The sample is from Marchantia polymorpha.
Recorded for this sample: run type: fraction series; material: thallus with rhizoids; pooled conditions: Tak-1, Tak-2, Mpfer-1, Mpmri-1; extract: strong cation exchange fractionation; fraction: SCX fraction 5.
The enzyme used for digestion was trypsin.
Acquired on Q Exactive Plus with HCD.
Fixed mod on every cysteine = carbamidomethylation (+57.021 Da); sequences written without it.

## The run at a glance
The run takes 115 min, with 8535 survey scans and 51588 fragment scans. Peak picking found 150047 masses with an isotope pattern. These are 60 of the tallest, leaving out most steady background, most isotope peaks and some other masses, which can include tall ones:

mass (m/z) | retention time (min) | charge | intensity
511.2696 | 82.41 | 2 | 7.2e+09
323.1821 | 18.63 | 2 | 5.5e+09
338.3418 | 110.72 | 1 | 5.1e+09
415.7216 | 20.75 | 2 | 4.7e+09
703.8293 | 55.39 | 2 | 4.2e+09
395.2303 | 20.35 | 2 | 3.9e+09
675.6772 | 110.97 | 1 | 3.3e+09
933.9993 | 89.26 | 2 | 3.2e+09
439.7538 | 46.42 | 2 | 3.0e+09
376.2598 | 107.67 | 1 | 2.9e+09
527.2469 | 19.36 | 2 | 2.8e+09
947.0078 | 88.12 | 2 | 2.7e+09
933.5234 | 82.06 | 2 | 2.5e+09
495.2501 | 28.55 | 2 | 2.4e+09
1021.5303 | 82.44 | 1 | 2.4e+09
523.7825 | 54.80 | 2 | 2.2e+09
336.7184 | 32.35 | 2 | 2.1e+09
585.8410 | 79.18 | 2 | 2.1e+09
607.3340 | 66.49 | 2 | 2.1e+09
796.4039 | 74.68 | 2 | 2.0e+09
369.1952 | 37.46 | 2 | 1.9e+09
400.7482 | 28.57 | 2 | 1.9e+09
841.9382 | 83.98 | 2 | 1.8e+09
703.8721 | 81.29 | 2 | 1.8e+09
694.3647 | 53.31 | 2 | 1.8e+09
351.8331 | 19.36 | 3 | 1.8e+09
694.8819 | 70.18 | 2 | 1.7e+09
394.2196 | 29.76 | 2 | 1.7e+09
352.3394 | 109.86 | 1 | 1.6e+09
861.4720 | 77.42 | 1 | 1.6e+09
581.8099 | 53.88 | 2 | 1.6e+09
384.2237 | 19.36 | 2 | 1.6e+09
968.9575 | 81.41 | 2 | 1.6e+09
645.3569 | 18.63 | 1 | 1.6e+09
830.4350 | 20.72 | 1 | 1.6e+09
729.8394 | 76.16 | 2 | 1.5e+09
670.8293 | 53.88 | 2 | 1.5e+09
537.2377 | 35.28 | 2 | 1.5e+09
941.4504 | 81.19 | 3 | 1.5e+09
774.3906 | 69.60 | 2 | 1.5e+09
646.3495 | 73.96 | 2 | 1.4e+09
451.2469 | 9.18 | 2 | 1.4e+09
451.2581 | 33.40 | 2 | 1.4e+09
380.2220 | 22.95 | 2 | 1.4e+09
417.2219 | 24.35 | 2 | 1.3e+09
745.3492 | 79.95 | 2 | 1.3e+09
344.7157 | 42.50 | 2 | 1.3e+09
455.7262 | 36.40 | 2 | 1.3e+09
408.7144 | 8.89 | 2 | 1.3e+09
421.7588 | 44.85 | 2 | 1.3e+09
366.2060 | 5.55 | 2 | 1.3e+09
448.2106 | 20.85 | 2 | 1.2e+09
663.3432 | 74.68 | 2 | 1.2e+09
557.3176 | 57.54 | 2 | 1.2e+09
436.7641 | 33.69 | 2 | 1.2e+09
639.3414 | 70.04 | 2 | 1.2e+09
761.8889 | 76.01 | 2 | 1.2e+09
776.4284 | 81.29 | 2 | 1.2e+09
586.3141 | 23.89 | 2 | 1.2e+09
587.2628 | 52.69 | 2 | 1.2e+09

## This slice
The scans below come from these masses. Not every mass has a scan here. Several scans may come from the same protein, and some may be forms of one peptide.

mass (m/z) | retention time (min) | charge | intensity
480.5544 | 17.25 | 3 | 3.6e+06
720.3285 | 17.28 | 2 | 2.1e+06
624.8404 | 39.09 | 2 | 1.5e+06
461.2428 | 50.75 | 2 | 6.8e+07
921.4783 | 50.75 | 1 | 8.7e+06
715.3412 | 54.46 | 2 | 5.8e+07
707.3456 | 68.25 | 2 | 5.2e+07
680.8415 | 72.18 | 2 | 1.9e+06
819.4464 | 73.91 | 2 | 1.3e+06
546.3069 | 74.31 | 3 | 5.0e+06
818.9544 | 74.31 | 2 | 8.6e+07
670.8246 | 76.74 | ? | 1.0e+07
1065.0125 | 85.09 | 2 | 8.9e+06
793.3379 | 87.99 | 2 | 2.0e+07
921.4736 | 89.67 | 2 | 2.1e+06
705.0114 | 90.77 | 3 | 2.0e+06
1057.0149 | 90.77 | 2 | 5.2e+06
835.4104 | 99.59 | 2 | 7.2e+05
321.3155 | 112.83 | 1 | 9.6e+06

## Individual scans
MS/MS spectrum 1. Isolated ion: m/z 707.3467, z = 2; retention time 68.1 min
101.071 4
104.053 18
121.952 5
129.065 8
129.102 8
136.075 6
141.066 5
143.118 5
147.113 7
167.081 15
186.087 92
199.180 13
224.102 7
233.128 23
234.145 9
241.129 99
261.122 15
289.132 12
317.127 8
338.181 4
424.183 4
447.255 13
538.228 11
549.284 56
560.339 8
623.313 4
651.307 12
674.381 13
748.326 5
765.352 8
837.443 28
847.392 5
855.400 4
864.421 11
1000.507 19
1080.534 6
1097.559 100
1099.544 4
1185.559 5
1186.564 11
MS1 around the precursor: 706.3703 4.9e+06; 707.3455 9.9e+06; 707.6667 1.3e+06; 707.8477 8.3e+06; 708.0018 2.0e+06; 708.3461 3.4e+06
Best match: GAGMPYYNINVSK [0.99]
Assigned peaks:
101.071 4 a2
104.053 18 M immonium
121.952 5 none
129.065 8 b2
129.102 8 y1-H2O
136.075 6 Y immonium
141.066 5 none
143.118 5 none
147.113 7 y1
167.081 15 none
186.087 92 b3
199.180 13 none
224.102 7 none
233.128 23 int(PY-CO)
234.145 9 y2
241.129 99 none
261.122 15 int(PY)
289.132 12 a4
317.127 8 b4
338.181 4 none
424.183 4 int(PYY)
447.255 13 y4
538.228 11 int(PYYN)
549.284 56 y9++
560.339 8 y5
623.313 4 none
651.307 12 int(PYYNI)
674.381 13 y6
748.326 5 none
765.352 8 int(PYYNIN)
837.443 28 y7
847.392 5 none
855.400 4 none
864.421 11 none
1000.507 19 y8
1080.534 6 y9-NH3
1097.559 100 y9
1099.544 4 none
1185.559 5 none
1186.564 11 none

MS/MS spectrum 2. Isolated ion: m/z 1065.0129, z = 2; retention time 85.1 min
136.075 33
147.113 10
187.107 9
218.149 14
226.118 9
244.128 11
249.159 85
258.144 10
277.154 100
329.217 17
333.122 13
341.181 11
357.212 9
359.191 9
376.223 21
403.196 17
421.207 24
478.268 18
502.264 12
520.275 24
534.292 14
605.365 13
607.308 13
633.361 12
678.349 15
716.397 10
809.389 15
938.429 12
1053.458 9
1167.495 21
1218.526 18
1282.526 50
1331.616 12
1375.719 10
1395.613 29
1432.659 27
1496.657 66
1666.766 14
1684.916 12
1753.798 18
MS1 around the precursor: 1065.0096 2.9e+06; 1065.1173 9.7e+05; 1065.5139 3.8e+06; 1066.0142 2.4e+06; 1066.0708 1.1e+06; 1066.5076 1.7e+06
Best match: YIVSGITLDNDEMAEM(+15.99)LAK [0.99]
Assigned peaks:
136.075 33 Y immonium
147.113 10 y1
187.107 9 int(VS)
218.149 14 y2
226.118 9 int(VSG-H2O)
244.128 11 int(VSG)
249.159 85 a2
258.144 10 int(SGI)
277.154 100 b2
329.217 17 none
333.122 13 none
341.181 11 none
357.212 9 int(IVSG)
359.191 9 int(SGIT)
376.223 21 b3
403.196 17 none
421.207 24 none
478.268 18 y4
502.264 12 b5-H2O
520.275 24 b5
534.292 14 none
605.365 13 a6
607.308 13 y5
633.361 12 b6
678.349 15 y6
716.397 10 b7-H2O
809.389 15 y7
938.429 12 y8
1053.458 9 y9
1167.495 21 y10
1218.526 18 y11-CH4SO
1282.526 50 y11
1331.616 12 y12-CH4SO
1375.719 10 none
1395.613 29 y12
1432.659 27 y13-CH4SO
1496.657 66 y13
1666.766 14 y15
1684.916 12 none
1753.798 18 y16

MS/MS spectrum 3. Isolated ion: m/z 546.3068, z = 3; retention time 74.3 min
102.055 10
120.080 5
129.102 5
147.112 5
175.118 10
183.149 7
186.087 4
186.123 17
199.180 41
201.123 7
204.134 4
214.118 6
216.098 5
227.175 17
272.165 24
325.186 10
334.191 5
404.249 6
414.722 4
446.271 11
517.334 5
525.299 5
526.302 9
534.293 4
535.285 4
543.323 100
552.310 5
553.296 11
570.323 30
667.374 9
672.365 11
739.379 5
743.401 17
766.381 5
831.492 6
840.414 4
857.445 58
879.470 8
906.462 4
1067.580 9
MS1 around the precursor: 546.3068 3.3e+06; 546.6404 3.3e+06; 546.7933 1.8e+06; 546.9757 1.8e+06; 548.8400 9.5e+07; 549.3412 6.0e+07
Best match: LIGATNPLNAEPGTIR [0.99]
Assigned peaks:
102.055 10 E immonium
120.080 5 none
129.102 5 none
147.112 5 none
175.118 10 y1
183.149 7 none
186.087 4 int(NA)
186.123 17 y3-H2O++
199.180 41 a2
201.123 7 none
204.134 4 none
214.118 6 none
216.098 5 int(TN)
227.175 17 b2
272.165 24 y5++
325.186 10 int(NPL)
334.191 5 none
404.249 6 none
414.722 4 none
446.271 11 y4
517.334 5 none
525.299 5 none
526.302 9 y5-NH3
534.293 4 y10++
535.285 4 none
543.323 100 y5
552.310 5 b6-H2O
553.296 11 b6-NH3
570.323 30 b6
667.374 9 b7
672.365 11 y6
739.379 5 none
743.401 17 y7
766.381 5 none
831.492 6 none
840.414 4 y8-NH3
857.445 58 y8
879.470 8 none
906.462 4 none
1067.580 9 y10

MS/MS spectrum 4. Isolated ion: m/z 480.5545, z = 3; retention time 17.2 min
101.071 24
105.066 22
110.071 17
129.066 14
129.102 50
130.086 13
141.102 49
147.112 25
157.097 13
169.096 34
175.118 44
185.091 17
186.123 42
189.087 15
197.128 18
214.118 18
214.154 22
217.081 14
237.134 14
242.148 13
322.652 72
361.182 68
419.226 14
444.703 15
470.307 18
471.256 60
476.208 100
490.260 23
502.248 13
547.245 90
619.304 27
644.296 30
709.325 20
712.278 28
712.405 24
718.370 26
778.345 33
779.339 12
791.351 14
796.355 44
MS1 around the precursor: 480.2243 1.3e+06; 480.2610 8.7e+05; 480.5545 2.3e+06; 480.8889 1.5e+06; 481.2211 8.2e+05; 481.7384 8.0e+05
Best match: NVVHGSDSPAN(+0.98)GER [0.99]
Assigned peaks:
101.071 24 none
105.066 22 none
110.071 17 H immonium
129.066 14 none
129.102 50 none
130.086 13 none
141.102 49 int(PA-CO)
147.112 25 none
157.097 13 int(SP-CO)
169.096 34 int(PA)
175.118 44 y1
185.091 17 int(SP)
186.123 42 a2
189.087 15 none
197.128 18 none
214.118 18 b2
214.154 22 none
217.081 14 none
237.134 14 int(VH)
242.148 13 none
322.652 72 y6++
361.182 68 y3
419.226 14 none
444.703 15 none
470.307 18 none
471.256 60 none
476.208 100 y4
490.260 23 none
502.248 13 none
547.245 90 y5
619.304 27 none
644.296 30 y6
709.325 20 b7
712.278 28 none
712.405 24 none
718.370 26 none
778.345 33 b8-H2O
779.339 12 none
791.351 14 none
796.355 44 b8

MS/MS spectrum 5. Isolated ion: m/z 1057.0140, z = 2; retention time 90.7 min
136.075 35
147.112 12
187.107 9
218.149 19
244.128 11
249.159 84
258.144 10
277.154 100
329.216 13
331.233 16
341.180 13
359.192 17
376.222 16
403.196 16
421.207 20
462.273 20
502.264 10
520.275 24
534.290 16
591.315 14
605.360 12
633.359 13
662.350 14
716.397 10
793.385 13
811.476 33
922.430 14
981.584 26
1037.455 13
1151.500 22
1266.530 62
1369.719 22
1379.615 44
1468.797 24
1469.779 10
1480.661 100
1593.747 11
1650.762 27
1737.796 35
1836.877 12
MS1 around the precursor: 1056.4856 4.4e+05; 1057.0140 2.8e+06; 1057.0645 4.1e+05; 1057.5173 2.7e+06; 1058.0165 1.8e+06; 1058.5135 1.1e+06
Against scan 2, this peptide measures about 16.00 Da lighter. Shared peaks include scan 2's b2, b3, b5, b6, y1 and y2. Shifted by that mass: that scan's y4 to 462.273, y5 to 591.315, y6 to 662.350, y7 to 793.385, y8 to 922.430.
Best match: YIVSGITLDNDEMAEMLAK [0.99]
Assigned peaks:
136.075 35 Y immonium
147.112 12 y1
187.107 9 int(VS)
218.149 19 y2
244.128 11 int(VSG)
249.159 84 a2
258.144 10 int(SGI)
277.154 100 b2
329.216 13 none
331.233 16 y3
341.180 13 none
359.192 17 int(SGIT)
376.222 16 b3
403.196 16 none
421.207 20 none
462.273 20 y4
502.264 10 b5-H2O
520.275 24 b5
534.290 16 none
591.315 14 y5
605.360 12 a6
633.359 13 b6
662.350 14 y6
716.397 10 b7-H2O
793.385 13 y7
811.476 33 none
922.430 14 y8
981.584 26 none
1037.455 13 y9
1151.500 22 y10
1266.530 62 y11
1369.719 22 none
1379.615 44 y12
1468.797 24 none
1469.779 10 none
1480.661 100 y13
1593.747 11 y14
1650.762 27 y15
1737.796 35 y16
1836.877 12 y17

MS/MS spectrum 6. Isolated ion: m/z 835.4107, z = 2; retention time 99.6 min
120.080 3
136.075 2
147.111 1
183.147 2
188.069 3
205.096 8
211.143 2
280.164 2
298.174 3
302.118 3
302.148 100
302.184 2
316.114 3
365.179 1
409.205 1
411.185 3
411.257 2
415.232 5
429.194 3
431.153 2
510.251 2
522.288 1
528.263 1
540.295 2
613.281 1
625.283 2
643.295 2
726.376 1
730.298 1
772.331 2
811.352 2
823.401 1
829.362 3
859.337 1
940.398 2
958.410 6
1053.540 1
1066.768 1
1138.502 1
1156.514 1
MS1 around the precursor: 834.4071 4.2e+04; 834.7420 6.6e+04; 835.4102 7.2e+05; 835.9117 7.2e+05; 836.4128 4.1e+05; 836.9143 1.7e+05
Best match: EGELVDWEPTVLPW [0.99]
Assigned peaks:
120.080 3 none
136.075 2 none
147.111 1 none
183.147 2 int(LP-CO)
188.069 3 none
205.096 8 y1
211.143 2 int(LP)
280.164 2 int(PTV-H2O)
298.174 3 int(PTV)
302.118 3 none
302.148 100 y2
302.184 2 none
316.114 3 b3
365.179 1 none
409.205 1 none
411.185 3 b4-H2O
411.257 2 int(PTVL)
415.232 5 y3
429.194 3 b4
431.153 2 int(DWE)
510.251 2 b5-H2O
522.288 1 none
528.263 1 b5
540.295 2 none
613.281 1 none
625.283 2 b6-H2O
643.295 2 b6
726.376 1 none
730.298 1 none
772.331 2 none
811.352 2 b7-H2O
823.401 1 none
829.362 3 b7
859.337 1 none
940.398 2 b8-H2O
958.410 6 b8
1053.540 1 none
1066.768 1 none
1138.502 1 b10-H2O
1156.514 1 b10

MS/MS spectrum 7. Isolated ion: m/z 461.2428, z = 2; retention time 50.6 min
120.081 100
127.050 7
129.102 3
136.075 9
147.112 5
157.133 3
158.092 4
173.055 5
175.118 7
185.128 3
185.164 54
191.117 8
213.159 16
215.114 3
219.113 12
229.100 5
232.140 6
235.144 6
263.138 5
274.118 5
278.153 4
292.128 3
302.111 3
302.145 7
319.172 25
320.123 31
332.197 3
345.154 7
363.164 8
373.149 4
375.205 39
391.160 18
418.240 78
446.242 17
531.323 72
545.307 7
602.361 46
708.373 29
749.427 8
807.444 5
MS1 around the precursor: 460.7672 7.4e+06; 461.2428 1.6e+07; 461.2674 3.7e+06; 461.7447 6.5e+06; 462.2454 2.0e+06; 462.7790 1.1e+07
Best match: GDFAIVSGR [0.99]
Assigned peaks:
120.081 100 F immonium
127.050 7 none
129.102 3 none
136.075 9 none
147.112 5 none
157.133 3 int(AI-CO)
158.092 4 y1-NH3
173.055 5 b2
175.118 7 y1
185.128 3 int(AI)
185.164 54 int(IV-CO)
191.117 8 int(FA-CO)
213.159 16 int(IV)
215.114 3 y2-NH3
219.113 12 int(FA)
229.100 5 none
232.140 6 y2
235.144 6 none
263.138 5 none
274.118 5 none
278.153 4 none
292.128 3 a3
302.111 3 b3-H2O
302.145 7 y3-NH3
319.172 25 y3
320.123 31 b3
332.197 3 int(FAI)
345.154 7 none
363.164 8 a4
373.149 4 b4-H2O
375.205 39 none
391.160 18 b4
418.240 78 y4
446.242 17 none
531.323 72 y5
545.307 7 none
602.361 46 y6
708.373 29 none
749.427 8 y7
807.444 5 none

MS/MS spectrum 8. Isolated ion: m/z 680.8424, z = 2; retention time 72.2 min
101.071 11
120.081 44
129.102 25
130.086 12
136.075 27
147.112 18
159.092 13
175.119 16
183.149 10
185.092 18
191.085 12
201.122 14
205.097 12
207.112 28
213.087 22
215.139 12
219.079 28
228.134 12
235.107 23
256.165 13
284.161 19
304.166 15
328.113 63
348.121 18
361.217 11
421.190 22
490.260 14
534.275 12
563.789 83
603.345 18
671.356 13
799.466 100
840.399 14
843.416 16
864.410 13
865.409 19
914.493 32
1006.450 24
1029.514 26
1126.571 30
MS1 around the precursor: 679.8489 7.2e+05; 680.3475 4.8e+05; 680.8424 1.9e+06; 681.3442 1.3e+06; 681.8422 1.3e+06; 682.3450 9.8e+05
Best match: FSPDDPVIESVR [0.99]
Assigned peaks:
101.071 11 none
120.081 44 F immonium
129.102 25 none
130.086 12 none
136.075 27 none
147.112 18 none
159.092 13 none
175.119 16 y1
183.149 10 none
185.092 18 int(SP)
191.085 12 none
201.122 14 none
205.097 12 none
207.112 28 a2
213.087 22 int(PD)
215.139 12 none
219.079 28 none
228.134 12 none
235.107 23 b2
256.165 13 none
284.161 19 none
304.166 15 a3
328.113 63 int(PDD)
348.121 18 none
361.217 11 y3
421.190 22 none
490.260 14 y4
534.275 12 none
563.789 83 y10++
603.345 18 y5
671.356 13 none
799.466 100 y7
840.399 14 none
843.416 16 none
864.410 13 none
865.409 19 none
914.493 32 y8
1006.450 24 none
1029.514 26 y9
1126.571 30 y10

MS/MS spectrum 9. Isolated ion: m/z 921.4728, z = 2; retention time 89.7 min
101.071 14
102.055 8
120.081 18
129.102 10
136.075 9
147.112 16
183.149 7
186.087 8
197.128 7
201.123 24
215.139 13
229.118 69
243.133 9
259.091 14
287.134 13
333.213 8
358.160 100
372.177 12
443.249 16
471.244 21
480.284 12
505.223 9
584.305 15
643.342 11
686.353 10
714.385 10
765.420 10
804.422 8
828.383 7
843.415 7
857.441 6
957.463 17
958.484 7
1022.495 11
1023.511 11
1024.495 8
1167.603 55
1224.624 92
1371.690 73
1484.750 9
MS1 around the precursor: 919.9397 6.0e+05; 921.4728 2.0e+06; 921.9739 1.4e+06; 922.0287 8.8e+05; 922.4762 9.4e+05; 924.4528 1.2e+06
Best match: VEEIFGPINEAYFSVK [0.99]
Assigned peaks:
101.071 14 none
102.055 8 E immonium
120.081 18 F immonium
129.102 10 y1-H2O
136.075 9 Y immonium
147.112 16 y1
183.149 7 none
186.087 8 none
197.128 7 none
201.123 24 a2
215.139 13 int(EI-CO)
229.118 69 b2
243.133 9 int(EI)
259.091 14 int(EE)
287.134 13 none
333.213 8 y3
358.160 100 b3
372.177 12 int(EEI)
443.249 16 a4
471.244 21 b4
480.284 12 y4
505.223 9 none
584.305 15 y10++
643.342 11 y5
686.353 10 y12++
714.385 10 y6
765.420 10 none
804.422 8 none
828.383 7 none
843.415 7 y7
857.441 6 none
957.463 17 y8
958.484 7 none
1022.495 11 none
1023.511 11 none
1024.495 8 none
1167.603 55 y10
1224.624 92 y11
1371.690 73 y12
1484.750 9 none

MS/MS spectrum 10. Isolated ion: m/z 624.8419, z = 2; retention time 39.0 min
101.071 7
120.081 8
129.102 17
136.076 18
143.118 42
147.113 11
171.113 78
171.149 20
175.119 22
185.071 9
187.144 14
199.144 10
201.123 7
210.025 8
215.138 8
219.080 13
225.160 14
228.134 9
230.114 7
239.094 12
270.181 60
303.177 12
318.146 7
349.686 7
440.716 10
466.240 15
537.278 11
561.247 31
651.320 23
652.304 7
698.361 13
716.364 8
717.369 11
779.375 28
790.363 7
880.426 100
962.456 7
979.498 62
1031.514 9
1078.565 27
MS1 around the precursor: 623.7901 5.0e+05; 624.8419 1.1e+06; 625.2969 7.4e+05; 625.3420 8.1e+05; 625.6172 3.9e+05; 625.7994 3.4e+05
Best match: AVVVTQNAYGAR [0.90]
Assigned peaks:
101.071 7 Q immonium
120.081 8 none
129.102 17 none
136.076 18 Y immonium
143.118 42 a2
147.113 11 none
171.113 78 b2
171.149 20 int(VV-CO)
175.119 22 y1
185.071 9 none
187.144 14 none
199.144 10 int(VV)
201.123 7 int(VT)
210.025 8 none
215.138 8 none
219.080 13 none
225.160 14 none
228.134 9 none
230.114 7 int(TQ)
239.094 12 none
270.181 60 b3
303.177 12 y3
318.146 7 none
349.686 7 none
440.716 10 y8++
466.240 15 y4
537.278 11 y5
561.247 31 none
651.320 23 y6
652.304 7 none
698.361 13 none
716.364 8 none
717.369 11 none
779.375 28 y7
790.363 7 none
880.426 100 y8
962.456 7 none
979.498 62 y9
1031.514 9 none
1078.565 27 y10

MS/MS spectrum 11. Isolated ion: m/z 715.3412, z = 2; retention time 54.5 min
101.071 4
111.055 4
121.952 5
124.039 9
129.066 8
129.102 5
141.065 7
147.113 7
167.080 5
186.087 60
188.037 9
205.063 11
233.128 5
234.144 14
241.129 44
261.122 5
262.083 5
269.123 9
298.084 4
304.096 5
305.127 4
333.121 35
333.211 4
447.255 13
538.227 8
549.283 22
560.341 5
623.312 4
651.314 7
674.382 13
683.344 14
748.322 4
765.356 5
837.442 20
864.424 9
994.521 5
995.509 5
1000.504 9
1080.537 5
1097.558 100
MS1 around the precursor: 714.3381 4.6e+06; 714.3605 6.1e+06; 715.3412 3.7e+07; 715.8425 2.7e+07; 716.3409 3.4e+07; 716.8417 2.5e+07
Against scan 1, this peptide measures about 15.99 Da heavier. The peaks in common include scan 1's y2, y4, y5, y6, y7, y8, y9 and y9++. Moved by the same mass: scan 1's b4 to 333.121.
Best match: GAGM(+15.99)PYYNINVSK [0.99]
Assigned peaks:
101.071 4 a2
111.055 4 b2-H2O
121.952 5 none
124.039 9 none
129.066 8 b2
129.102 5 y1-H2O
141.065 7 none
147.113 7 y1
167.080 5 none
186.087 60 b3
188.037 9 none
205.063 11 int(GM(+15.99))
233.128 5 int(PY-CO)
234.144 14 y2
241.129 44 none
261.122 5 int(PY)
262.083 5 none
269.123 9 b4-CH4SO
298.084 4 none
304.096 5 none
305.127 4 a4
333.121 35 b4
333.211 4 y3
447.255 13 y4
538.227 8 int(PYYN)
549.283 22 y9++
560.341 5 y5
623.312 4 none
651.314 7 y11++
674.382 13 y6
683.344 14 precursor-CH4SO++
748.322 4 none
765.356 5 int(PYYNIN)
837.442 20 y7
864.424 9 none
994.521 5 none
995.509 5 none
1000.504 9 y8
1080.537 5 y9-NH3
1097.558 100 y9

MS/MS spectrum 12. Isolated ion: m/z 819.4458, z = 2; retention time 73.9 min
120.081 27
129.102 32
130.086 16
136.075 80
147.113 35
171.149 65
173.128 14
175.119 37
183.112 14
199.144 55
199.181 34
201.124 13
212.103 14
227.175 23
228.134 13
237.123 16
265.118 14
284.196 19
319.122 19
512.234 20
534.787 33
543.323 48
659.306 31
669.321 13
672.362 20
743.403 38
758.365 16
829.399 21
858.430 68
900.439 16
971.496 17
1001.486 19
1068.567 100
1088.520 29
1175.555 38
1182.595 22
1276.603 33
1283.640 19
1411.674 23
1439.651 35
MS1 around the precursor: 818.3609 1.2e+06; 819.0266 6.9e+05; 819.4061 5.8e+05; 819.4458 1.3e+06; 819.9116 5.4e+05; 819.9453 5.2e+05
Against scan 3, this peptide measures about 0.98 Da heavier. The peaks in common include that scan's b2, y1, y5, y6 and y7. Shifted by that mass, divided by the ion's charge: scan 3's y8 to 858.430, y10 to 1068.567, y10++ to 534.787.
Best match: LIGATNPLN(+0.98)AEPGTIR [0.99]
Assigned peaks:
120.081 27 none
129.102 32 none
130.086 16 none
136.075 80 none
147.113 35 none
171.149 65 none
173.128 14 none
175.119 37 y1
183.112 14 none
199.144 55 none
199.181 34 a2
201.124 13 none
212.103 14 none
227.175 23 b2
228.134 13 none
237.123 16 none
265.118 14 none
284.196 19 b3
319.122 19 none
512.234 20 none
534.787 33 y10++
543.323 48 y5
659.306 31 none
669.321 13 none
672.362 20 y6
743.403 38 y7
758.365 16 none
829.399 21 none
858.430 68 y8
900.439 16 none
971.496 17 none
1001.486 19 none
1068.567 100 y10
1088.520 29 none
1175.555 38 none
1182.595 22 none
1276.603 33 none
1283.640 19 none
1411.674 23 none
1439.651 35 none

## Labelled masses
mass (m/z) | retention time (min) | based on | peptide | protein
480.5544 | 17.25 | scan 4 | NVVHGSDSPAN(+0.98)GER | Nucleoside diphosphate kinase (A0AAF6BEN1)
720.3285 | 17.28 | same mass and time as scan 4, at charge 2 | NVVHGSDSPAN(+0.98)GER | Nucleoside diphosphate kinase (A0AAF6BEN1)
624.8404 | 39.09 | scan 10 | AVVVTQNAYGAR | MalT-like TPR region domain-containing protein (A0A176VSH3)
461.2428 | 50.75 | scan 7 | GDFAIVSGR | Nucleoside diphosphate kinase (A0AAF6BEN1)
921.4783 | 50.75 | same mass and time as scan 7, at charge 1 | GDFAIVSGR | Nucleoside diphosphate kinase (A0AAF6BEN1)
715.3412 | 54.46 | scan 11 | GAGM(+15.99)PYYNINVSK | NAD-dependent epimerase/dehydratase domain-containing protein (A0A176W0A0)
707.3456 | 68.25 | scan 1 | GAGMPYYNINVSK | NAD-dependent epimerase/dehydratase domain-containing protein (A0A176W0A0)
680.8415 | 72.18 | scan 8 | FSPDDPVIESVR | MalT-like TPR region domain-containing protein (A0A176VSH3)
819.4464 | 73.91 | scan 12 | LIGATNPLN(+0.98)AEPGTIR | Nucleoside diphosphate kinase (A0AAF6BEN1)
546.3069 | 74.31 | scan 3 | LIGATNPLNAEPGTIR | Nucleoside diphosphate kinase (A0AAF6BEN1)
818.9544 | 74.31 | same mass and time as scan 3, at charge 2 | LIGATNPLNAEPGTIR | Nucleoside diphosphate kinase (A0AAF6BEN1)
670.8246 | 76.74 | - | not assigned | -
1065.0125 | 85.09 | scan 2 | YIVSGITLDNDEMAEM(+15.99)LAK | NAD-dependent epimerase/dehydratase domain-containing protein (A0A176W0A0)
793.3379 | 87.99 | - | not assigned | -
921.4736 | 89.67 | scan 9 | VEEIFGPINEAYFSVK | H/ACA ribonucleoprotein complex subunit (A0A176VVS4)
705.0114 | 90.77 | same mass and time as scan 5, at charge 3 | YIVSGITLDNDEMAEMLAK | NAD-dependent epimerase/dehydratase domain-containing protein (A0A176W0A0)
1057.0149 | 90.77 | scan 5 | YIVSGITLDNDEMAEMLAK | NAD-dependent epimerase/dehydratase domain-containing protein (A0A176W0A0)
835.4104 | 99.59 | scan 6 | EGELVDWEPTVLPW | Nucleoside diphosphate kinase (A0AAF6BEN1)
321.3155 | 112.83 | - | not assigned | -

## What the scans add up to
- Scans 1, 2, 5 and 11: 2 peptides of NAD-dependent epimerase/dehydratase domain-containing protein (AXG93_815s1630, A0A176W0A0). These scans cover residues 255-273 and 286-298 of its 327 residues.
- Scans 3, 4, 6, 7 and 12: 4 peptides of Nucleoside diphosphate kinase (Mp_5g03780, A0AAF6BEN1). These scans cover residues 177-215 and 223-236 of its 240 residues.
- Scans 8 and 10: 2 peptides of MalT-like TPR region domain-containing protein (AXG93_1660s1420, A0A176VSH3). These scans cover residues 505-516 and 557-568 of its 828 residues.